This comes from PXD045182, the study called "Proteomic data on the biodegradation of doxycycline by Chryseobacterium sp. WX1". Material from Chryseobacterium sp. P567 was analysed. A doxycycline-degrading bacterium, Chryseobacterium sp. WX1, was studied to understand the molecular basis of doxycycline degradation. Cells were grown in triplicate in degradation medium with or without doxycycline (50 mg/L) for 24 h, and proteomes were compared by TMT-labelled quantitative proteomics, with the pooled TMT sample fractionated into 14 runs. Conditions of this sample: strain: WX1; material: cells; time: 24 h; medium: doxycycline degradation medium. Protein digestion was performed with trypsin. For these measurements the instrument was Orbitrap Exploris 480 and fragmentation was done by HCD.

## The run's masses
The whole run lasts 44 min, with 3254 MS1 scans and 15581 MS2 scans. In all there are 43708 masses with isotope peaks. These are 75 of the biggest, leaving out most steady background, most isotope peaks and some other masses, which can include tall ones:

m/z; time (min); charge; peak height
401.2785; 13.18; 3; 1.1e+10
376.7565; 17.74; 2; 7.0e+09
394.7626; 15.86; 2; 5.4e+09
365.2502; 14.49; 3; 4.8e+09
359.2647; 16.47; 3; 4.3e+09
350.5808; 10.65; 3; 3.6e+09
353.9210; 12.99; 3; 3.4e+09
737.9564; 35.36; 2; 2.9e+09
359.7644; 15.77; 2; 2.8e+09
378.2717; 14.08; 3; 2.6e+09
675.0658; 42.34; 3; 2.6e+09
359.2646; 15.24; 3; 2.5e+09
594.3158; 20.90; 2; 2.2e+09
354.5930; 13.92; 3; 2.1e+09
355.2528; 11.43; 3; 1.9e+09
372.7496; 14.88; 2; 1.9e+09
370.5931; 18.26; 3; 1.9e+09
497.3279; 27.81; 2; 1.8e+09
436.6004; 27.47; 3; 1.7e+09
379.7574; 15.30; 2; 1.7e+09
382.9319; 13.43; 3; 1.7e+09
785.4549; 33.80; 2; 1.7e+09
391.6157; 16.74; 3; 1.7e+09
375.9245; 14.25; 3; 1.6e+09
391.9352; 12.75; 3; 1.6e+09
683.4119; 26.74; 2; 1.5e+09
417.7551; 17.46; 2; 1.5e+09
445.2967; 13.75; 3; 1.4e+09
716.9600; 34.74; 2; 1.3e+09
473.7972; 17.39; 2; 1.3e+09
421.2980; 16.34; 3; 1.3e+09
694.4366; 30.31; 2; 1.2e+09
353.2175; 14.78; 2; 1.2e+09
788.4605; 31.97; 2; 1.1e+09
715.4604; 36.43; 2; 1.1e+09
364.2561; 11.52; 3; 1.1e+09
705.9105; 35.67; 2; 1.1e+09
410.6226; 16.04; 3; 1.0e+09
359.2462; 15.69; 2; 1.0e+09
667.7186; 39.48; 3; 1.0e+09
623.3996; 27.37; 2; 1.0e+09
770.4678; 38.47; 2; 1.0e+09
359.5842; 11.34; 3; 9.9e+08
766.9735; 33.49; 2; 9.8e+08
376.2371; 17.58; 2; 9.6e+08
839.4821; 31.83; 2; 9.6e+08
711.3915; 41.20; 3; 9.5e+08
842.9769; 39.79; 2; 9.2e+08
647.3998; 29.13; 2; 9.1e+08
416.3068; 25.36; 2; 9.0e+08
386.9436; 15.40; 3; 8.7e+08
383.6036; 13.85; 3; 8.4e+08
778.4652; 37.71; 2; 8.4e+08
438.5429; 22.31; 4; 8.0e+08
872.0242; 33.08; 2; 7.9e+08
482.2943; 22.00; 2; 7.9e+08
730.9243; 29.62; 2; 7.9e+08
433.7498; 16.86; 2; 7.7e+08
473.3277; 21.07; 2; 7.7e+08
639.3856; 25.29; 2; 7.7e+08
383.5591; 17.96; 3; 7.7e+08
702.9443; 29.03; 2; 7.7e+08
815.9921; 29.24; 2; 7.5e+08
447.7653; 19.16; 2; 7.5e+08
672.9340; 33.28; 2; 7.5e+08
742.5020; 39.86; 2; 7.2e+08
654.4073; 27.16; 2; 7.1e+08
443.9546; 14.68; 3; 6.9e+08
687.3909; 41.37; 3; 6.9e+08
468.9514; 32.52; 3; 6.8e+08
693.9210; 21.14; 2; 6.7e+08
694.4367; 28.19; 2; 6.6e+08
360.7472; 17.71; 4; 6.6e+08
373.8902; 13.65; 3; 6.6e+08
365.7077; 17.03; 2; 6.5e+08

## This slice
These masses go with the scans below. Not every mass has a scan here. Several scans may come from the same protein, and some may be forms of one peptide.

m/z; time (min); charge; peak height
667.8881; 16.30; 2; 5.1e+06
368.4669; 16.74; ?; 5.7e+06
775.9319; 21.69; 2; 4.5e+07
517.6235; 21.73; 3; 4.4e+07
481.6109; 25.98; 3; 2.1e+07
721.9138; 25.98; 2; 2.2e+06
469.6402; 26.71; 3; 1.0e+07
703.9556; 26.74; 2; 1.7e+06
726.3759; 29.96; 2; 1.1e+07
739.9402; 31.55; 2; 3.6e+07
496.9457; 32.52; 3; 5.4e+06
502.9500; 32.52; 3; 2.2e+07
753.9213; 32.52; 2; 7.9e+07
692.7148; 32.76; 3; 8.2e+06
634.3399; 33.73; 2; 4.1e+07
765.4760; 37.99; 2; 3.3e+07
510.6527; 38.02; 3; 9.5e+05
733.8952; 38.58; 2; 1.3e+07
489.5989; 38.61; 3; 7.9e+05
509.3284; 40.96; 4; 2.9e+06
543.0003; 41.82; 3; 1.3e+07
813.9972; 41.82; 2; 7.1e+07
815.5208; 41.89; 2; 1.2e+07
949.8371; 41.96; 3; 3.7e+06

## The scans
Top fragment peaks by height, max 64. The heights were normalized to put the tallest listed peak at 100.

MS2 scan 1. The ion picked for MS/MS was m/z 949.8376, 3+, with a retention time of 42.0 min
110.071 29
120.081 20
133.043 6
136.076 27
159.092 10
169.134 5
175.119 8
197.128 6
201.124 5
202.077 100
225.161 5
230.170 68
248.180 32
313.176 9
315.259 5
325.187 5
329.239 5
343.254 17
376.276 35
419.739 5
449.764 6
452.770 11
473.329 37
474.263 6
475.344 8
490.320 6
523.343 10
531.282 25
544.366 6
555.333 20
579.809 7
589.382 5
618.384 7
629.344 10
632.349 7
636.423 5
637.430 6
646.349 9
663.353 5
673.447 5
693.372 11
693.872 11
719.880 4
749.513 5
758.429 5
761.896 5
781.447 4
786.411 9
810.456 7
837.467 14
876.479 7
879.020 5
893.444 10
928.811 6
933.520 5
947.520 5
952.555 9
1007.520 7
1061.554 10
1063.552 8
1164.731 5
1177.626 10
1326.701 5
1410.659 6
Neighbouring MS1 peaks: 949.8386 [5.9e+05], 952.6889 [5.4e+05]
Top candidate: (+229.16)-LPDPASHNPVQWVGIMNSMAPK(+229.16) (near certain, 99%)
Protein: Cytochrome C (EG352_13850, A0A1Z3W5U5, Chryseobacterium indologenes)
Assigned peaks:
110.071 29 imm H
120.081 20 ?
133.043 6 ?
136.076 27 ?
159.092 10 imm W
169.134 5 ?
175.119 8 ?
197.128 6 ?
201.124 5 ?
202.077 100 ?
225.161 5 ?
230.170 68 cleaved tag
248.180 32 ?
313.176 9 ?
315.259 5 a_1
325.187 5 int(PVQ)
329.239 5 ?
343.254 17 b_1
376.276 35 y_1
419.739 5 ?
449.764 6 ?
452.770 11 ?
473.329 37 y_2
474.263 6 b_7++
475.344 8 ?
490.320 6 ?
523.343 10 ?
531.282 25 b_8++
544.366 6 y_3
555.333 20 b_3
579.809 7 b_9++
589.382 5 ?
618.384 7 ?
629.344 10 b_10++
632.349 7 ?
636.423 5 ?
637.430 6 ?
646.349 9 ?
663.353 5 ?
673.447 5 ?
693.372 11 b_11++
693.872 11 b_11++ iso1
719.880 4 ?
749.513 5 ?
758.429 5 ?
761.896 5 ?
781.447 4 ?
786.411 9 b_12++
810.456 7 b_6
837.467 14 ?
876.479 7 y_6
879.020 5 ?
893.444 10 ?
928.811 6 ?
933.520 5 ?
947.520 5 b_7
952.555 9 ?
1007.520 7 y_7
1061.554 10 b_8
1063.552 8 ?
1164.731 5 ?
1177.626 10 y_9
1326.701 5 ?
1410.659 6 ?

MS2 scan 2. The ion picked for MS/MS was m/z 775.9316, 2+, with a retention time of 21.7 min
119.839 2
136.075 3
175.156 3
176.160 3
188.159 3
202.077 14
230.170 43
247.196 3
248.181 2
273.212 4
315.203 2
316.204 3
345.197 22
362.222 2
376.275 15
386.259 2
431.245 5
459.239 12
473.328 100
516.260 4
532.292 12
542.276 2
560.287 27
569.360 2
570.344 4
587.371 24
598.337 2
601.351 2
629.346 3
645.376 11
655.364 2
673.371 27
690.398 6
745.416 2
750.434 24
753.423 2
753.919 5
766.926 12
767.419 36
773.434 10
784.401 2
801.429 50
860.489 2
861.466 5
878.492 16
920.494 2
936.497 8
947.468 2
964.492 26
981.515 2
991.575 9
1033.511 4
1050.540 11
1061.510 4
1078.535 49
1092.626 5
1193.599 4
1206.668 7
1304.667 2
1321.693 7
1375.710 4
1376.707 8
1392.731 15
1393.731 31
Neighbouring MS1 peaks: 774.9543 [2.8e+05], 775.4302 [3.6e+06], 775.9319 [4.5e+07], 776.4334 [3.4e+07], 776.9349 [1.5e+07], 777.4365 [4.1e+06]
Top candidate: (+229.16)-DNTLQYNPK(+229.16) (near certain, 99%)
Protein: M13 family peptidase (EU348_16580, A0A411DQR6, Chryseobacterium indologenes)
Assigned peaks:
119.839 2 ?
136.075 3 imm Y
175.156 3 ?
176.160 3 ?
188.159 3 ?
202.077 14 ?
230.170 43 cleaved tag
247.196 3 ?
248.181 2 ?
273.212 4 ?
315.203 2 ?
316.204 3 ?
345.197 22 b_1
362.222 2 ?
376.275 15 y_1
386.259 2 ?
431.245 5 a_2
459.239 12 b_2
473.328 100 y_2
516.260 4 ?
532.292 12 a_3
542.276 2 b_3-H2O
560.287 27 b_3
569.360 2 y_3-H2O
570.344 4 y_3-NH3
587.371 24 y_3
598.337 2 ?
601.351 2 ?
629.346 3 ?
645.376 11 a_4
655.364 2 b_4-H2O
673.371 27 b_4
690.398 6 ?
745.416 2 ?
750.434 24 y_4
753.423 2 ?
753.919 5 ?
766.926 12 parent-H2O++
767.419 36 parent-NH3++
773.434 10 a_5
784.401 2 b_5-NH3
801.429 50 b_5
860.489 2 ?
861.466 5 y_5-NH3
878.492 16 y_5
920.494 2 ?
936.497 8 a_6
947.468 2 b_6-NH3
964.492 26 b_6
981.515 2 ?
991.575 9 y_6
1033.511 4 ?
1050.540 11 a_7
1061.510 4 b_7-NH3
1078.535 49 b_7
1092.626 5 y_7
1193.599 4 ?
1206.668 7 y_8
1304.667 2 ?
1321.693 7 ?
1375.710 4 ?
1376.707 8 ?
1392.731 15 ?
1393.731 31 ?

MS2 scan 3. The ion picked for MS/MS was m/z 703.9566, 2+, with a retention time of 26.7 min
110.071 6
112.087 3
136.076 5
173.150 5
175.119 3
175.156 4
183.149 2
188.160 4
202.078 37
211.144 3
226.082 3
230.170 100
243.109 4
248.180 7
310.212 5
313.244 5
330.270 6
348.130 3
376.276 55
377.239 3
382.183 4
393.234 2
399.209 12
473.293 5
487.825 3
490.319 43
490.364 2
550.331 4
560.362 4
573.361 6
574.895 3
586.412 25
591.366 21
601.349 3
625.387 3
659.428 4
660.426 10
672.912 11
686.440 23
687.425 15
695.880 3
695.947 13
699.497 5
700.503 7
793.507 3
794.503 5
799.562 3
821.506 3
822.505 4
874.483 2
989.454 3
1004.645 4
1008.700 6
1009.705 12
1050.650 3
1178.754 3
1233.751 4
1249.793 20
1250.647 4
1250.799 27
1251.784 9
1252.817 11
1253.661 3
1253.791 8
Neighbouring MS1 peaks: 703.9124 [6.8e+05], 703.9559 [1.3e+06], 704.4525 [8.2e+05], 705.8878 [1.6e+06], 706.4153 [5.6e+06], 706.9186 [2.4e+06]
Top candidate: NQRPIVIPIK(+229.16) (near certain, 99%)
Protein: 1-acyl-sn-glycerol-3-phosphate acyltransferase (EG352_20405, A0AAD0YX03, Chryseobacterium indologenes)
Assigned peaks:
110.071 6 ?
112.087 3 imm R-NH3
136.076 5 ?
173.150 5 ?
175.119 3 ?
175.156 4 ?
183.149 2 ?
188.160 4 ?
202.078 37 ?
211.144 3 ?
226.082 3 b_2-NH3
230.170 100 cleaved tag
243.109 4 b_2
248.180 7 ?
310.212 5 ?
313.244 5 ?
330.270 6 ?
348.130 3 ?
376.276 55 y_1
377.239 3 ?
382.183 4 b_3-NH3
393.234 2 ?
399.209 12 b_3
473.293 5 ?
487.825 3 ?
490.319 43 ?
490.364 2 ?
550.331 4 ?
560.362 4 ?
573.361 6 ?
574.895 3 ?
586.412 25 y_3
591.366 21 ?
601.349 3 ?
625.387 3 ?
659.428 4 ?
660.426 10 ?
672.912 11 ?
686.440 23 ?
687.425 15 ?
695.880 3 ?
695.947 13 ?
699.497 5 y_4
700.503 7 ?
793.507 3 a_7
794.503 5 ?
799.562 3 ?
821.506 3 b_7
822.505 4 ?
874.483 2 ?
989.454 3 ?
1004.645 4 ?
1008.700 6 y_7
1009.705 12 ?
1050.650 3 ?
1178.754 3 ?
1233.751 4 ?
1249.793 20 ?
1250.647 4 ?
1250.799 27 ?
1251.784 9 ?
1252.817 11 ?
1253.661 3 ?
1253.791 8 ?

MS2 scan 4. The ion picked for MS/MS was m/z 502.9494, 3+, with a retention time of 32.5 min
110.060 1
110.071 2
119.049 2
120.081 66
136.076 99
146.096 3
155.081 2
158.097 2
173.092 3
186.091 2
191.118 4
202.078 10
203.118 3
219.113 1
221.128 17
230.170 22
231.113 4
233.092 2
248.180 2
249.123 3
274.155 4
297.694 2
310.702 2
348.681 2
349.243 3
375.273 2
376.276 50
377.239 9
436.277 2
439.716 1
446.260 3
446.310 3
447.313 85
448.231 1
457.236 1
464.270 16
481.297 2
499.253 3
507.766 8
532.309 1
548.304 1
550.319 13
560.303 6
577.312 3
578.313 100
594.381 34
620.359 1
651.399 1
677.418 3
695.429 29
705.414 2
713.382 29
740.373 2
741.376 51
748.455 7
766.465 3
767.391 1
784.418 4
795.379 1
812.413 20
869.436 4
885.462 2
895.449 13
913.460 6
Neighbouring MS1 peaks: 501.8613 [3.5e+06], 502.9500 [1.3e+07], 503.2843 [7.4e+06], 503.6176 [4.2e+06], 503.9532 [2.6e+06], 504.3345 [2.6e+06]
Top candidate: (+229.16)-FSNYATFAK(+229.16) (near certain, 99%)
Protein: DUF5689 domain-containing protein (EU348_17615, A0A411DR90, Chryseobacterium indologenes)
Assigned peaks:
110.060 1 ?
110.071 2 ?
119.049 2 ?
120.081 66 imm F
136.076 99 imm Y
146.096 3 ?
155.081 2 int(AT-H2O)
158.097 2 ?
173.092 3 int(AT)
186.091 2 ?
191.118 4 int(FA-CO)
202.078 10 ?
203.118 3 ?
219.113 1 int(FA)
221.128 17 int(TF-CO)
230.170 22 cleaved tag
231.113 4 int(TF-H2O)
233.092 2 ?
248.180 2 ?
249.123 3 int(TF)
274.155 4 ?
297.694 2 y_3++
310.702 2 ?
348.681 2 ?
349.243 3 a_1
375.273 2 ?
376.276 50 y_1
377.239 9 b_1
436.277 2 a_2
439.716 1 ?
446.260 3 b_2-H2O
446.310 3 ?
447.313 85 y_2
448.231 1 ?
457.236 1 ?
464.270 16 b_2
481.297 2 ?
499.253 3 ?
507.766 8 ?
532.309 1 ?
548.304 1 ?
550.319 13 a_3
560.303 6 b_3-H2O
577.312 3 ?
578.313 100 b_3
594.381 34 y_3
620.359 1 ?
651.399 1 ?
677.418 3 y_4-H2O
695.429 29 y_4
705.414 2 ?
713.382 29 a_4
740.373 2 ?
741.376 51 b_4
748.455 7 y_5-H2O
766.465 3 y_5
767.391 1 ?
784.418 4 a_5
795.379 1 ?
812.413 20 b_5
869.436 4 ?
885.462 2 a_6
895.449 13 b_6-H2O
913.460 6 b_6

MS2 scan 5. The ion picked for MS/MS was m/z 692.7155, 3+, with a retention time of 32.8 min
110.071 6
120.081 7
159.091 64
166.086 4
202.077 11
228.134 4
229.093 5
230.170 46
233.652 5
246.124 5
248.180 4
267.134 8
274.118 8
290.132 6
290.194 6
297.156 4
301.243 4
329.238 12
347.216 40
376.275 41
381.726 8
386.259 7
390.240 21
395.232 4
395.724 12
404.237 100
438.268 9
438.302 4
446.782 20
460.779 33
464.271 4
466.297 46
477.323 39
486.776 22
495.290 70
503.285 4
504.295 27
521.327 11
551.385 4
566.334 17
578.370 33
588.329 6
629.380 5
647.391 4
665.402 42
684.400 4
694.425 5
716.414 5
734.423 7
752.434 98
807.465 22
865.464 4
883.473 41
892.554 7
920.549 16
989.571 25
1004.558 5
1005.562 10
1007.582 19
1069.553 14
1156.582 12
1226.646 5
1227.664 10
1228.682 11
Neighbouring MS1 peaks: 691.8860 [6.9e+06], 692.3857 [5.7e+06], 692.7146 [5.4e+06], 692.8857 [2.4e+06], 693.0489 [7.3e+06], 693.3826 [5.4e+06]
Top candidate: (+229.16)-VHINNLAW(+15.99)MSSTTK(+229.16) (very likely, 95%)
Protein: M13 family peptidase (EU348_16580, A0A411DQR6, Chryseobacterium indologenes)
Assigned peaks:
110.071 6 imm H
120.081 7 ?
159.091 64 imm W
166.086 4 ?
202.077 11 ?
228.134 4 int(IN)
229.093 5 int(NN)
230.170 46 cleaved tag
233.652 5 b_2++
246.124 5 int(AW(+15.99)-CO)
248.180 4 ?
267.134 8 ?
274.118 8 int(AW(+15.99))
290.132 6 int(STT)
290.194 6 b_3++
297.156 4 ?
301.243 4 a_1
329.238 12 b_1
347.216 40 b_4++
376.275 41 y_1
381.726 8 ?
386.259 7 ?
390.240 21 ?
395.232 4 b_5-H2O++
395.724 12 b_5-NH3++
404.237 100 b_5++
438.268 9 ?
438.302 4 a_2
446.782 20 ?
460.779 33 b_6++
464.271 4 ?
466.297 46 b_2
477.323 39 y_2
486.776 22 ?
495.290 70 ?
503.285 4 ?
504.295 27 ?
521.327 11 ?
551.385 4 a_3
566.334 17 ?
578.370 33 y_3
588.329 6 b_8-H2O++
629.380 5 ?
647.391 4 y_4-H2O
665.402 42 y_4
684.400 4 ?
694.425 5 ?
716.414 5 ?
734.423 7 y_5-H2O
752.434 98 y_5
807.465 22 b_5
865.464 4 y_6-H2O
883.473 41 y_6
892.554 7 a_6
920.549 16 b_6
989.571 25 ?
1004.558 5 ?
1005.562 10 ?
1007.582 19 ?
1069.553 14 ?
1156.582 12 y_8
1226.646 5 ?
1227.664 10 ?
1228.682 11 ?

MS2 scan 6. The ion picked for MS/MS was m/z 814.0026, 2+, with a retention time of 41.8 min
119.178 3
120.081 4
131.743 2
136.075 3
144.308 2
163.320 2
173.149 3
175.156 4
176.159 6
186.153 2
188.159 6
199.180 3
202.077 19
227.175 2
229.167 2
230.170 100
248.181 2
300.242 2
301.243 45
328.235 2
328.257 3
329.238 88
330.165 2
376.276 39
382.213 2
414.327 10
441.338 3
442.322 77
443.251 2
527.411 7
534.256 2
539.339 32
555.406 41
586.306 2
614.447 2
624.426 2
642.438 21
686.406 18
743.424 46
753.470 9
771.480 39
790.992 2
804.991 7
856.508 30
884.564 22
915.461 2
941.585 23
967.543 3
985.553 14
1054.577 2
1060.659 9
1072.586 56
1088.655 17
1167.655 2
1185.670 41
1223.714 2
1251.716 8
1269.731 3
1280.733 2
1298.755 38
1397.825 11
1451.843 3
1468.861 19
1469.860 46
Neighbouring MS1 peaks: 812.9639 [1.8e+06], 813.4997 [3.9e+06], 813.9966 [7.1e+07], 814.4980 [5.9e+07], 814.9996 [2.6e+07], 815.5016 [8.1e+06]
Top candidate: (+229.16)-VIISELGFYK(+229.16) (very likely, 90%)
Protein: M13 family peptidase (EU348_16580, A0A411DQR6, Chryseobacterium indologenes)
Assigned peaks:
119.178 3 ?
120.081 4 imm F
131.743 2 ?
136.075 3 imm Y
144.308 2 ?
163.320 2 ?
173.149 3 ?
175.156 4 ?
176.159 6 ?
186.153 2 ?
188.159 6 ?
199.180 3 int(II-CO)
202.077 19 ?
227.175 2 int(II)
229.167 2 ?
230.170 100 cleaved tag
248.181 2 ?
300.242 2 ?
301.243 45 a_1
328.235 2 ?
328.257 3 ?
329.238 88 b_1
330.165 2 int(ISE)
376.276 39 y_1
382.213 2 ?
414.327 10 a_2
441.338 3 ?
442.322 77 b_2
443.251 2 int(IISE)
527.411 7 a_3
534.256 2 ?
539.339 32 y_2
555.406 41 b_3
586.306 2 ?
614.447 2 a_4
624.426 2 b_4-H2O
642.438 21 b_4
686.406 18 y_3
743.424 46 y_4
753.470 9 b_5-H2O
771.480 39 b_5
790.992 2 ?
804.991 7 parent-H2O++
856.508 30 y_5
884.564 22 b_6
915.461 2 ?
941.585 23 b_7
967.543 3 y_6-H2O
985.553 14 y_6
1054.577 2 y_7-H2O
1060.659 9 a_8
1072.586 56 y_7
1088.655 17 b_8
1167.655 2 y_8-H2O
1185.670 41 y_8
1223.714 2 ?
1251.716 8 b_9
1269.731 3 ?
1280.733 2 y_9-H2O
1298.755 38 y_9
1397.825 11 ?
1451.843 3 ?
1468.861 19 ?
1469.860 46 ?

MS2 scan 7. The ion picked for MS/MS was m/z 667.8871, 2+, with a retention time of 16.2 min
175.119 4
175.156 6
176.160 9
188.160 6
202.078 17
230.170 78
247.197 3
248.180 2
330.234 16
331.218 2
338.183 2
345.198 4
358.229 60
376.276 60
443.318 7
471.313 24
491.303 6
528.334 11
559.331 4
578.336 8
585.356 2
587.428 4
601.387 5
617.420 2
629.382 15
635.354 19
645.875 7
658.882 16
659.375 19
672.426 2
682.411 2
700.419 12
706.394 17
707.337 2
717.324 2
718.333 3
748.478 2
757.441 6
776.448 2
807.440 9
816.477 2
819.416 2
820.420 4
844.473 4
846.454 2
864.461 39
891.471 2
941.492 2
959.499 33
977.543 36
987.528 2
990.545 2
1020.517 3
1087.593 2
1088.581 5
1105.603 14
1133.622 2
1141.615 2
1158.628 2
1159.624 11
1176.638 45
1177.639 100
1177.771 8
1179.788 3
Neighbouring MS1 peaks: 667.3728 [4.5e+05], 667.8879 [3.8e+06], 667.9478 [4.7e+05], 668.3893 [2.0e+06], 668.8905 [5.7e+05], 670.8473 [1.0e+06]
Top candidate: (+229.16)-QLGTAGSDK(+229.16) (near certain, 99%)
Protein: AAA family ATPase (AOB46_13940, A0A0N0ZUK8, Chryseobacterium indologenes)
Assigned peaks:
175.119 4 ?
175.156 6 ?
176.160 9 ?
188.160 6 ?
202.078 17 ?
230.170 78 cleaved tag
247.197 3 ?
248.180 2 ?
330.234 16 a_1
331.218 2 ?
338.183 2 ?
345.198 4 ?
358.229 60 b_1
376.276 60 y_1
443.318 7 a_2
471.313 24 b_2
491.303 6 y_2
528.334 11 b_3
559.331 4 ?
578.336 8 y_3
585.356 2 ?
587.428 4 ?
601.387 5 a_4
617.420 2 ?
629.382 15 b_4
635.354 19 y_4
645.875 7 ?
658.882 16 parent-H2O++
659.375 19 parent-NH3++
672.426 2 a_5
682.411 2 b_5-H2O
700.419 12 b_5
706.394 17 y_5
707.337 2 ?
717.324 2 ?
718.333 3 ?
748.478 2 ?
757.441 6 b_6
776.448 2 ?
807.440 9 y_6
816.477 2 a_7
819.416 2 ?
820.420 4 ?
844.473 4 b_7
846.454 2 y_7-H2O
864.461 39 y_7
891.471 2 ?
941.492 2 b_8-H2O
959.499 33 b_8
977.543 36 y_8
987.528 2 ?
990.545 2 ?
1020.517 3 ?
1087.593 2 ?
1088.581 5 ?
1105.603 14 ?
1133.622 2 ?
1141.615 2 ?
1158.628 2 ?
1159.624 11 ?
1176.638 45 ?
1177.639 100 ?
1177.771 8 ?
1179.788 3 ?

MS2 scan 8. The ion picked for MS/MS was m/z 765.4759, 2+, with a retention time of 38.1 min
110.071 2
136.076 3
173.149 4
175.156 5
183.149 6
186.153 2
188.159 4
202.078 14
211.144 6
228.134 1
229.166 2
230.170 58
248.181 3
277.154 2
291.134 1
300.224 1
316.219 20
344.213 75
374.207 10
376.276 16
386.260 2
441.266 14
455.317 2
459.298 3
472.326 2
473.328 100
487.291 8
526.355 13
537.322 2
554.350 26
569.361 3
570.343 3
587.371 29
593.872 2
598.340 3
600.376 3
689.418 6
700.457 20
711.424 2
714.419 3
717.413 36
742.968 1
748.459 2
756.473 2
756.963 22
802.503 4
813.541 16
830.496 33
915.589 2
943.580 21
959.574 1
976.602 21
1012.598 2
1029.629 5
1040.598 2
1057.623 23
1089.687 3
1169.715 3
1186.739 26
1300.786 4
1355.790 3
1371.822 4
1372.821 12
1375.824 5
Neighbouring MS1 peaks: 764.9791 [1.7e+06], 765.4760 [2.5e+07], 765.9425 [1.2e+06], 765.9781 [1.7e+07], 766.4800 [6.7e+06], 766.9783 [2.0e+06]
Top candidate: (+229.16)-NPIYLLNPK(+229.16) (near certain, 99%)
Protein: 1-acyl-sn-glycerol-3-phosphate acyltransferase (EG352_20405, A0AAD0YX03, Chryseobacterium indologenes)
Assigned peaks:
110.071 2 ?
136.076 3 imm Y
173.149 4 ?
175.156 5 ?
183.149 6 int(PI-CO)
186.153 2 ?
188.159 4 ?
202.078 14 ?
211.144 6 int(PI)
228.134 1 int(LN)
229.166 2 ?
230.170 58 cleaved tag
248.181 3 ?
277.154 2 int(IY)
291.134 1 ?
300.224 1 ?
316.219 20 a_1
344.213 75 b_1
374.207 10 int(PIY)
376.276 16 y_1
386.260 2 ?
441.266 14 b_2
455.317 2 y_2-H2O
459.298 3 ?
472.326 2 ?
473.328 100 y_2
487.291 8 int(PIYL)
526.355 13 a_3
537.322 2 b_3-NH3
554.350 26 b_3
569.361 3 y_3-H2O
570.343 3 y_3-NH3
587.371 29 y_3
593.872 2 y_8++
598.340 3 ?
600.376 3 int(PIYLL)
689.418 6 a_4
700.457 20 y_4
711.424 2 ?
714.419 3 int(PIYLLN)
717.413 36 b_4
742.968 1 ?
748.459 2 ?
756.473 2 parent-H2O++
756.963 22 parent-NH3++
802.503 4 a_5
813.541 16 y_5
830.496 33 b_5
915.589 2 a_6
943.580 21 b_6
959.574 1 y_6-NH3
976.602 21 y_6
1012.598 2 ?
1029.629 5 a_7
1040.598 2 b_7-NH3
1057.623 23 b_7
1089.687 3 y_7
1169.715 3 y_8-NH3
1186.739 26 y_8
1300.786 4 ?
1355.790 3 ?
1371.822 4 ?
1372.821 12 ?
1375.824 5 ?

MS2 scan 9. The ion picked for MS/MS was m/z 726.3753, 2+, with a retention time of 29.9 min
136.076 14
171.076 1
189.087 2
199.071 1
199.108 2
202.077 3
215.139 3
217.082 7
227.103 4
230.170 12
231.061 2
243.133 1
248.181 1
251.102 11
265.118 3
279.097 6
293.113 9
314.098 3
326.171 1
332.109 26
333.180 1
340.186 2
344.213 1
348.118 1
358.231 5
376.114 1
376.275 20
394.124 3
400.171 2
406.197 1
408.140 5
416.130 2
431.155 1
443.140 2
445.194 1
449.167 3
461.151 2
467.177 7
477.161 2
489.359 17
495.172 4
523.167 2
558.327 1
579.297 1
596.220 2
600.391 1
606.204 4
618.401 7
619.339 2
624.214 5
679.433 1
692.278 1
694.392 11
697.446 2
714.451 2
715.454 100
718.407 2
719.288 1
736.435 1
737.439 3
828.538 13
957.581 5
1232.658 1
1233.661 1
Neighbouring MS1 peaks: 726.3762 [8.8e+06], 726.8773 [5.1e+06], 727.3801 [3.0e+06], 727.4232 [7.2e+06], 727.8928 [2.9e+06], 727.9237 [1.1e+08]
Top candidate: TDDYELPEIK(+229.16) (near certain, 99%)
Protein: DUF5689 domain-containing protein (EU348_17615, A0A411DR90, Chryseobacterium indologenes)
Assigned peaks:
136.076 14 imm Y
171.076 1 ?
189.087 2 a_2
199.071 1 b_2-H2O
199.108 2 int(PE-CO)
202.077 3 ?
215.139 3 int(EL-CO)
217.082 7 b_2
227.103 4 int(PE)
230.170 12 cleaved tag
231.061 2 int(DD)
243.133 1 int(EL)
248.181 1 ?
251.102 11 int(DY-CO)
265.118 3 int(YE-CO)
279.097 6 int(DY)
293.113 9 int(YE)
314.098 3 b_3-H2O
326.171 1 ?
332.109 26 b_3
333.180 1 ?
340.186 2 int(ELP)
344.213 1 ?
348.118 1 ?
358.231 5 ?
376.114 1 ?
376.275 20 y_1
394.124 3 int(DDY)
400.171 2 ?
406.197 1 int(YEL)
408.140 5 int(DYE)
416.130 2 ?
431.155 1 ?
443.140 2 ?
445.194 1 ?
449.167 3 ?
461.151 2 ?
467.177 7 a_4
477.161 2 b_4-H2O
489.359 17 y_2
495.172 4 b_4
523.167 2 int(DDYE)
558.327 1 ?
579.297 1 ?
596.220 2 a_5
600.391 1 y_3-H2O
606.204 4 b_5-H2O
618.401 7 y_3
619.339 2 ?
624.214 5 b_5
679.433 1 ?
692.278 1 ?
694.392 11 ?
697.446 2 y_4-H2O
714.451 2 ?
715.454 100 y_4
718.407 2 ?
719.288 1 b_6-H2O
736.435 1 ?
737.439 3 ?
828.538 13 y_5
957.581 5 y_6
1232.658 1 ?
1233.661 1 ?

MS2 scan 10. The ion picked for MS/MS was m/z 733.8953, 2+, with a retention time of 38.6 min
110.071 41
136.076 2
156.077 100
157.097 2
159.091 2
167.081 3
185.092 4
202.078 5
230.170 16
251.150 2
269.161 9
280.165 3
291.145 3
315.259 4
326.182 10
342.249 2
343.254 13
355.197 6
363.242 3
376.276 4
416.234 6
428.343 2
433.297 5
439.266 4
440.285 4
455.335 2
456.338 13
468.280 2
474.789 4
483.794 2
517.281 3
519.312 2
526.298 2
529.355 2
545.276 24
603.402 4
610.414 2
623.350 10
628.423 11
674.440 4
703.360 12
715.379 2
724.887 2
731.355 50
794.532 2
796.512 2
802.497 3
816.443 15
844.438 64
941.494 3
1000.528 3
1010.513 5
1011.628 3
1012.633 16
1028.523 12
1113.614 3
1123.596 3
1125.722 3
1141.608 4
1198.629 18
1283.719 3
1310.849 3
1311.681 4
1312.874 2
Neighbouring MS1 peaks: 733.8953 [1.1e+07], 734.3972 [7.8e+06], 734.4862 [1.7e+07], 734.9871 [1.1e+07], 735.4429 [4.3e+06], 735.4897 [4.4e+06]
Top candidate: (+229.16)-GEEWLPSLGLH (near certain, 99%)
Protein: Glutamate--tRNA ligase (gltX, A0AAD1DV95, Chryseobacterium indologenes)
Assigned peaks:
110.071 41 imm H
136.076 2 ?
156.077 100 y_1
157.097 2 int(PS-CO)
159.091 2 imm W
167.081 3 int(PS-H2O)
185.092 4 int(PS)
202.078 5 ?
230.170 16 cleaved tag
251.150 2 y_2-H2O
269.161 9 y_2
280.165 3 ?
291.145 3 ?
315.259 4 ?
326.182 10 y_3
342.249 2 ?
343.254 13 ?
355.197 6 int(PSLG)
363.242 3 ?
376.276 4 ?
416.234 6 b_2
428.343 2 ?
433.297 5 ?
439.266 4 y_4
440.285 4 ?
455.335 2 ?
456.338 13 ?
468.280 2 int(PSLGL)
474.789 4 ?
483.794 2 ?
517.281 3 a_3
519.312 2 ?
526.298 2 y_5
529.355 2 ?
545.276 24 b_3
603.402 4 ?
610.414 2 ?
623.350 10 y_6
628.423 11 ?
674.440 4 ?
703.360 12 a_4
715.379 2 ?
724.887 2 parent-H2O++
731.355 50 b_4
794.532 2 ?
796.512 2 ?
802.497 3 ?
816.443 15 a_5
844.438 64 b_5
941.494 3 b_6
1000.528 3 a_7
1010.513 5 b_7-H2O
1011.628 3 ?
1012.633 16 ?
1028.523 12 b_7
1113.614 3 a_8
1123.596 3 b_8-H2O
1125.722 3 ?
1141.608 4 b_8
1198.629 18 b_9
1283.719 3 ?
1310.849 3 ?
1311.681 4 ?
1312.874 2 ?

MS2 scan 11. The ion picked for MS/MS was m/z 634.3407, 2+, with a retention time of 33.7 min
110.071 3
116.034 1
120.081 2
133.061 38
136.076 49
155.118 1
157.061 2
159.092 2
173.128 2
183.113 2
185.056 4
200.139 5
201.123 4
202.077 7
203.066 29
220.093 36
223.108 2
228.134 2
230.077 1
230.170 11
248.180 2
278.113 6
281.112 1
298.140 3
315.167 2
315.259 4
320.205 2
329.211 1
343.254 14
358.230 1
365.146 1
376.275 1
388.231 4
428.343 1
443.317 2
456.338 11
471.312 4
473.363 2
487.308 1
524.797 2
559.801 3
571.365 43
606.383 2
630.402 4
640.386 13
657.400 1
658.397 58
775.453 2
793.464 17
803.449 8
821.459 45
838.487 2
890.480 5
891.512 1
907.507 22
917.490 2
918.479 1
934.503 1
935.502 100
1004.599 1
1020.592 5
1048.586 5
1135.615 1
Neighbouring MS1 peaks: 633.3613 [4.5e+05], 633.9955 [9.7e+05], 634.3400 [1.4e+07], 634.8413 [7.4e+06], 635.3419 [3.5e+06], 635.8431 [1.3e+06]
Top candidate: (+229.16)-LLDSYNISN (near certain, 99%)
Protein: NADH-quinone oxidoreductase subunit B (nuoB, A0A0N0ZV60, Chryseobacterium indologenes)
Assigned peaks:
110.071 3 ?
116.034 1 y_1-NH3
120.081 2 ?
133.061 38 y_1
136.076 49 imm Y
155.118 1 ?
157.061 2 ?
159.092 2 ?
173.128 2 int(IS-CO)
183.113 2 int(IS-H2O)
185.056 4 ?
200.139 5 int(NI-CO)
201.123 4 int(IS)
202.077 7 ?
203.066 29 y_2-NH3
220.093 36 y_2
223.108 2 ?
228.134 2 int(NI)
230.077 1 ?
230.170 11 cleaved tag
248.180 2 ?
278.113 6 int(YN)
281.112 1 ?
298.140 3 ?
315.167 2 y_3-H2O
315.259 4 a_1
320.205 2 ?
329.211 1 ?
343.254 14 b_1
358.230 1 ?
365.146 1 int(SYN)
376.275 1 ?
388.231 4 ?
428.343 1 a_2
443.317 2 ?
456.338 11 b_2
471.312 4 ?
473.363 2 ?
487.308 1 ?
524.797 2 ?
559.801 3 ?
571.365 43 b_3
606.383 2 ?
630.402 4 a_4
640.386 13 b_4-H2O
657.400 1 ?
658.397 58 b_4
775.453 2 ?
793.464 17 a_5
803.449 8 b_5-H2O
821.459 45 b_5
838.487 2 ?
890.480 5 ?
891.512 1 ?
907.507 22 a_6
917.490 2 b_6-H2O
918.479 1 b_6-NH3
934.503 1 ?
935.502 100 b_6
1004.599 1 ?
1020.592 5 a_7
1048.586 5 b_7
1135.615 1 b_8

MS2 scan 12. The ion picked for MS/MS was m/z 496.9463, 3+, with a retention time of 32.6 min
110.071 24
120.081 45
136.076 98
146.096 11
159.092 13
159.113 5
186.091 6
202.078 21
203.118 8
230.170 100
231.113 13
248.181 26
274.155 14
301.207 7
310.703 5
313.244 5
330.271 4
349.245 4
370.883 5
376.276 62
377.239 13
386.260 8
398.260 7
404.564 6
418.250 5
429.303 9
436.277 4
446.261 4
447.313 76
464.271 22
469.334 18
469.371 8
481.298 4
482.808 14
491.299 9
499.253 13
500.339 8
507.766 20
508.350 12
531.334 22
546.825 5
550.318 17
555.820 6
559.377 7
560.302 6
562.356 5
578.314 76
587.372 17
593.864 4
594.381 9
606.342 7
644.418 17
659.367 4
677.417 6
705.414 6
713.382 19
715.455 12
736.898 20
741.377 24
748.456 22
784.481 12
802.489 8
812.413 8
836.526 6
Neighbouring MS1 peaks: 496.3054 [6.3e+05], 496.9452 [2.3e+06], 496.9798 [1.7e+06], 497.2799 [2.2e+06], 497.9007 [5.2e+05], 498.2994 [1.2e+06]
Against scan 4, the neutral mass is about 18.01 Da lighter. The peaks in common include scan 4's b_1, b_2, b_3, b_4, b_5, y_1, y_2 and y_3. Shifted by that mass: scan 4's y_4 to 677.417, y_5 to 748.456.
Top candidate: (+229.16)-FSNYAT(-18.01)FAK(+229.16) (very likely, 90%)
Protein: DUF5689 domain-containing protein (EU348_17615, A0A411DR90, Chryseobacterium indologenes)
Assigned peaks:
110.071 24 ?
120.081 45 imm F
136.076 98 imm Y
146.096 11 ?
159.092 13 ?
159.113 5 ?
186.091 6 ?
202.078 21 ?
203.118 8 int(T(-18.01)F-CO)
230.170 100 cleaved tag
231.113 13 int(T(-18.01)F)
248.181 26 ?
274.155 14 ?
301.207 7 ?
310.703 5 ?
313.244 5 ?
330.271 4 ?
349.245 4 a_1
370.883 5 ?
376.276 62 y_1
377.239 13 b_1
386.260 8 ?
398.260 7 ?
404.564 6 ?
418.250 5 ?
429.303 9 y_2-H2O
436.277 4 a_2
446.261 4 b_2-H2O
447.313 76 y_2
464.271 22 b_2
469.334 18 ?
469.371 8 ?
481.298 4 ?
482.808 14 ?
491.299 9 ?
499.253 13 ?
500.339 8 ?
507.766 20 ?
508.350 12 ?
531.334 22 ?
546.825 5 ?
550.318 17 a_3
555.820 6 ?
559.377 7 ?
560.302 6 b_3-H2O
562.356 5 ?
578.314 76 b_3
587.372 17 ?
593.864 4 ?
594.381 9 y_3
606.342 7 ?
644.418 17 ?
659.367 4 ?
677.417 6 y_4
705.414 6 ?
713.382 19 a_4
715.455 12 ?
736.898 20 ?
741.377 24 b_4
748.456 22 y_5
784.481 12 ?
802.489 8 ?
812.413 8 b_5
836.526 6 ?

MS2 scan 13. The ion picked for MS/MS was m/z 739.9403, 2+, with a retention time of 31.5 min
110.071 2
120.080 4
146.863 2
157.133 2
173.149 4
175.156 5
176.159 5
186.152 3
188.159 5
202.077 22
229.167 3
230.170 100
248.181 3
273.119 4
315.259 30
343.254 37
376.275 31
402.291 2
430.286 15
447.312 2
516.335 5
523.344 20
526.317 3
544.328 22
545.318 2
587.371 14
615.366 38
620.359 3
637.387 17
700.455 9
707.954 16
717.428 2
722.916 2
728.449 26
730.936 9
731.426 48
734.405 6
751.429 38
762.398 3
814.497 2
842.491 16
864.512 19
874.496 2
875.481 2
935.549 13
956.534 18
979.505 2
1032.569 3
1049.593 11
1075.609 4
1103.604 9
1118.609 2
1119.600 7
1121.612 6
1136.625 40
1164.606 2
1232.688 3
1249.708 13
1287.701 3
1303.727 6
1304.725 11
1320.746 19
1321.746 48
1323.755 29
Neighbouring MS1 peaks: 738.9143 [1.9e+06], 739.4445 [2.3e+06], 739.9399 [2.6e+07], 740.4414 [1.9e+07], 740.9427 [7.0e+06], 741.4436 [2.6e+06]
Top candidate: (+229.16)-ISNAINNFK(+229.16) (near certain, 99%)
Protein: Glutamate--tRNA ligase (gltX, A0AAD1DV95, Chryseobacterium indologenes)
Assigned peaks:
110.071 2 ?
120.080 4 imm F
146.863 2 ?
157.133 2 ?
173.149 4 ?
175.156 5 ?
176.159 5 ?
186.152 3 ?
188.159 5 ?
202.077 22 ?
229.167 3 ?
230.170 100 cleaved tag
248.181 3 ?
273.119 4 int(SNA)
315.259 30 a_1
343.254 37 b_1
376.275 31 y_1
402.291 2 a_2
430.286 15 b_2
447.312 2 ?
516.335 5 a_3
523.344 20 y_2
526.317 3 b_3-H2O
544.328 22 b_3
545.318 2 ?
587.371 14 a_4
615.366 38 b_4
620.359 3 y_3-NH3
637.387 17 y_3
700.455 9 a_5
707.954 16 ?
717.428 2 ?
722.916 2 ?
728.449 26 b_5
730.936 9 parent-H2O++
731.426 48 parent-NH3++
734.405 6 y_4-NH3
751.429 38 y_4
762.398 3 ?
814.497 2 a_6
842.491 16 b_6
864.512 19 y_5
874.496 2 ?
875.481 2 ?
935.549 13 y_6
956.534 18 b_7
979.505 2 ?
1032.569 3 y_7-NH3
1049.593 11 y_7
1075.609 4 a_8
1103.604 9 b_8
1118.609 2 y_8-H2O
1119.600 7 y_8-NH3
1121.612 6 ?
1136.625 40 y_8
1164.606 2 ?
1232.688 3 ?
1249.708 13 ?
1287.701 3 ?
1303.727 6 ?
1304.725 11 ?
1320.746 19 ?
1321.746 48 ?
1323.755 29 ?

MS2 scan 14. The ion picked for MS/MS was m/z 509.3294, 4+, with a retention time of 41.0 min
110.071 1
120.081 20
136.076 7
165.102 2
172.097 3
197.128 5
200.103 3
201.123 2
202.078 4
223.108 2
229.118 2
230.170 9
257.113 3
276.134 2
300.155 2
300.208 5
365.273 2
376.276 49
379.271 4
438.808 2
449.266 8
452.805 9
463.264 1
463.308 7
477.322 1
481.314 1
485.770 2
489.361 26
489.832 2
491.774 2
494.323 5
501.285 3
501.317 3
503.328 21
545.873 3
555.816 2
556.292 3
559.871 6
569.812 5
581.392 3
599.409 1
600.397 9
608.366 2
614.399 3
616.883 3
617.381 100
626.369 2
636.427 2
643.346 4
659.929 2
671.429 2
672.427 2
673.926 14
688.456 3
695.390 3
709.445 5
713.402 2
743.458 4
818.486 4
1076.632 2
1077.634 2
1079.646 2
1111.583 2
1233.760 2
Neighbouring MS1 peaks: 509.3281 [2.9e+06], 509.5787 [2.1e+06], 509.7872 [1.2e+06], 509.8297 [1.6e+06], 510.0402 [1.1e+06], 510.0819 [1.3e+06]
Top candidate: (+229.16)-K(+229.16)GIFTIDLAQIK(+229.16) (near certain, 98%)
Protein: Probable transcriptional regulatory protein EU348_11985 (EU348_11985, A0A411DNE0, Chryseobacterium indologenes)
Assigned peaks:
110.071 1 ?
120.081 20 imm F
136.076 7 ?
165.102 2 ?
172.097 3 ?
197.128 5 ?
200.103 3 int(AQ)
201.123 2 int(ID-CO)
202.078 4 ?
223.108 2 ?
229.118 2 int(ID)
230.170 9 cleaved tag
257.113 3 ?
276.134 2 ?
300.155 2 int(DLA)
300.208 5 ?
365.273 2 ?
376.276 49 y_1
379.271 4 b_3++
438.808 2 ?
449.266 8 ?
452.805 9 b_4++
463.264 1 ?
463.308 7 ?
477.322 1 ?
481.314 1 ?
485.770 2 ?
489.361 26 y_2
489.832 2 ?
491.774 2 ?
494.323 5 b_5-H2O++
501.285 3 ?
501.317 3 ?
503.328 21 b_5++
545.873 3 ?
555.816 2 ?
556.292 3 ?
559.871 6 b_6++
569.812 5 ?
581.392 3 ?
599.409 1 y_3-H2O
600.397 9 y_3-NH3
608.366 2 ?
614.399 3 ?
616.883 3 ?
617.381 100 b_7++
626.369 2 ?
636.427 2 ?
643.346 4 ?
659.929 2 ?
671.429 2 y_4-NH3
672.427 2 ?
673.926 14 b_8++
688.456 3 y_4
695.390 3 ?
709.445 5 b_9++
713.402 2 ?
743.458 4 ?
818.486 4 ?
1076.632 2 ?
1077.634 2 ?
1079.646 2 ?
1111.583 2 ?
1233.760 2 b_7

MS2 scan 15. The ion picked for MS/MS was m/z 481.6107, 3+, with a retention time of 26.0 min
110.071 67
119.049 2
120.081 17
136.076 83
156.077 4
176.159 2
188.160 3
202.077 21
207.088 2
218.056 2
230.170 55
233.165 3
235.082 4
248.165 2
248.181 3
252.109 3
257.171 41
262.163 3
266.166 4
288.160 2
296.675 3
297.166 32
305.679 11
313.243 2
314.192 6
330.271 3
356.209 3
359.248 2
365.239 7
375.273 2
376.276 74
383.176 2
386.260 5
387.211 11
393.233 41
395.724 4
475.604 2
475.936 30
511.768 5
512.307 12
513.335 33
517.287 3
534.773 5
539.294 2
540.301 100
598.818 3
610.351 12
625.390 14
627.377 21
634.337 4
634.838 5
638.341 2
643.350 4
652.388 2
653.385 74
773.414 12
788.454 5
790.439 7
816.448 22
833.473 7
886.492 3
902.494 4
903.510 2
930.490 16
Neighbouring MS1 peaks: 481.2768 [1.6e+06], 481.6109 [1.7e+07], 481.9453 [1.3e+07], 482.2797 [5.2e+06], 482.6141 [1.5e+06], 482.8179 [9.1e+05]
Top candidate: (+229.16)-YFIYNHK(+229.16) (near certain, 99%)
Protein: AAA family ATPase (AOB46_13940, A0A0N0ZUK8, Chryseobacterium indologenes)
Assigned peaks:
110.071 67 imm H
119.049 2 ?
120.081 17 imm F
136.076 83 imm Y
156.077 4 ?
176.159 2 ?
188.160 3 ?
202.077 21 ?
207.088 2 ?
218.056 2 ?
230.170 55 cleaved tag
233.165 3 ?
235.082 4 ?
248.165 2 ?
248.181 3 ?
252.109 3 int(NH)
257.171 41 y_2++
262.163 3 ?
266.166 4 ?
288.160 2 ?
296.675 3 ?
297.166 32 ?
305.679 11 y_3-NH3++
313.243 2 ?
314.192 6 y_3++
330.271 3 ?
356.209 3 ?
359.248 2 y_1-NH3
365.239 7 a_1
375.273 2 ?
376.276 74 y_1
383.176 2 ?
386.260 5 ?
387.211 11 y_4-NH3++
393.233 41 b_1
395.724 4 y_4++
475.604 2 parent-H2O+++
475.936 30 parent-NH3+++
511.768 5 ?
512.307 12 a_2
513.335 33 y_2
517.287 3 y_6-NH3++
534.773 5 ?
539.294 2 ?
540.301 100 b_2
598.818 3 ?
610.351 12 y_3-NH3
625.390 14 a_3
627.377 21 y_3
634.337 4 ?
634.838 5 ?
638.341 2 ?
643.350 4 ?
652.388 2 ?
653.385 74 b_3
773.414 12 y_4-NH3
788.454 5 a_4
790.439 7 y_4
816.448 22 b_4
833.473 7 ?
886.492 3 y_5-NH3
902.494 4 a_5
903.510 2 ?
930.490 16 b_5

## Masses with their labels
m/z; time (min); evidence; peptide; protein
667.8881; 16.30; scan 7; (+229.16)-QLGTAGSDK(+229.16); AAA family ATPase (A0A0N0ZUK8)
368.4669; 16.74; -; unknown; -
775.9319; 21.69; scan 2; (+229.16)-DNTLQYNPK(+229.16); M13 family peptidase (A0A411DQR6)
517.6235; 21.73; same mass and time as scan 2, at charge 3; (+229.16)-DNTLQYNPK(+229.16); M13 family peptidase (A0A411DQR6)
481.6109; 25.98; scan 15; (+229.16)-YFIYNHK(+229.16); AAA family ATPase (A0A0N0ZUK8)
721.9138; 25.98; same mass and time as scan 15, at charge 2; (+229.16)-YFIYNHK(+229.16); AAA family ATPase (A0A0N0ZUK8)
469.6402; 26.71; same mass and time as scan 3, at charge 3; NQRPIVIPIK(+229.16); 1-acyl-sn-glycerol-3-phosphate acyltransferase (A0AAD0YX03)
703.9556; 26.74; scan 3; NQRPIVIPIK(+229.16); 1-acyl-sn-glycerol-3-phosphate acyltransferase (A0AAD0YX03)
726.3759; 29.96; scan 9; TDDYELPEIK(+229.16); DUF5689 domain-containing protein (A0A411DR90)
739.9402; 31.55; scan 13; (+229.16)-ISNAINNFK(+229.16); gltX
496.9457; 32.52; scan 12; (+229.16)-FSNYAT(-18.01)FAK(+229.16); DUF5689 domain-containing protein (A0A411DR90)
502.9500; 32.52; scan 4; (+229.16)-FSNYATFAK(+229.16); DUF5689 domain-containing protein (A0A411DR90)
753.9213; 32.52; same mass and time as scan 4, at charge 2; (+229.16)-FSNYATFAK(+229.16); DUF5689 domain-containing protein (A0A411DR90)
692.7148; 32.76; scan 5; (+229.16)-VHINNLAW(+15.99)MSSTTK(+229.16); M13 family peptidase (A0A411DQR6)
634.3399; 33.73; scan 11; (+229.16)-LLDSYNISN; nuoB
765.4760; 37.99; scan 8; (+229.16)-NPIYLLNPK(+229.16); 1-acyl-sn-glycerol-3-phosphate acyltransferase (A0AAD0YX03)
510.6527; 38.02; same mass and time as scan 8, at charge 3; (+229.16)-NPIYLLNPK(+229.16); 1-acyl-sn-glycerol-3-phosphate acyltransferase (A0AAD0YX03)
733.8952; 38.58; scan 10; (+229.16)-GEEWLPSLGLH; gltX
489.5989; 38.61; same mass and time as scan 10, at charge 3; (+229.16)-GEEWLPSLGLH; gltX
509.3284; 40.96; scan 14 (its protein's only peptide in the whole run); (+229.16)-K(+229.16)GIFTIDLAQIK(+229.16); Probable transcriptional regulatory protein EU348_11985 (A0A411DNE0) (rests on one peptide)
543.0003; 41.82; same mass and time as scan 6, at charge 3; (+229.16)-VIISELGFYK(+229.16); M13 family peptidase (A0A411DQR6)
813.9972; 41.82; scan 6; (+229.16)-VIISELGFYK(+229.16); M13 family peptidase (A0A411DQR6)
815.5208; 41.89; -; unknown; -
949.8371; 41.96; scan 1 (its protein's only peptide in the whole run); (+229.16)-LPDPASHNPVQWVGIMNSMAPK(+229.16); Cytochrome C (A0A1Z3W5U5) (rests on one peptide)

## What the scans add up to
- Scans 2, 5 and 6: 3 peptides of M13 family peptidase (EU348_16580, A0A411DQR6, Chryseobacterium indologenes). These scans cover residues 248-256, 284-293 and 394-407 of its 685 residues.
- Scans 3 and 8: 2 peptides of 1-acyl-sn-glycerol-3-phosphate acyltransferase (EG352_20405, A0AAD0YX03, Chryseobacterium indologenes). These scans cover residues 88-96 and 181-190 of its 268 residues.
- Scans 4, 9 and 12: 2 peptides of DUF5689 domain-containing protein (EU348_17615, A0A411DR90, Chryseobacterium indologenes). These scans cover residues 25-34 and 232-240 of its 468 residues.
- Scans 7 and 15: 2 peptides of AAA family ATPase (AOB46_13940, A0A0N0ZUK8, Chryseobacterium indologenes). These scans cover residues 269-275 and 1225-1233 of its 1600 residues.
- Scans 10 and 13: 2 peptides of Glutamate--tRNA ligase (gltX, A0AAD1DV95, Chryseobacterium indologenes). These scans cover residues 221-231 and 494-502 of its 502 residues.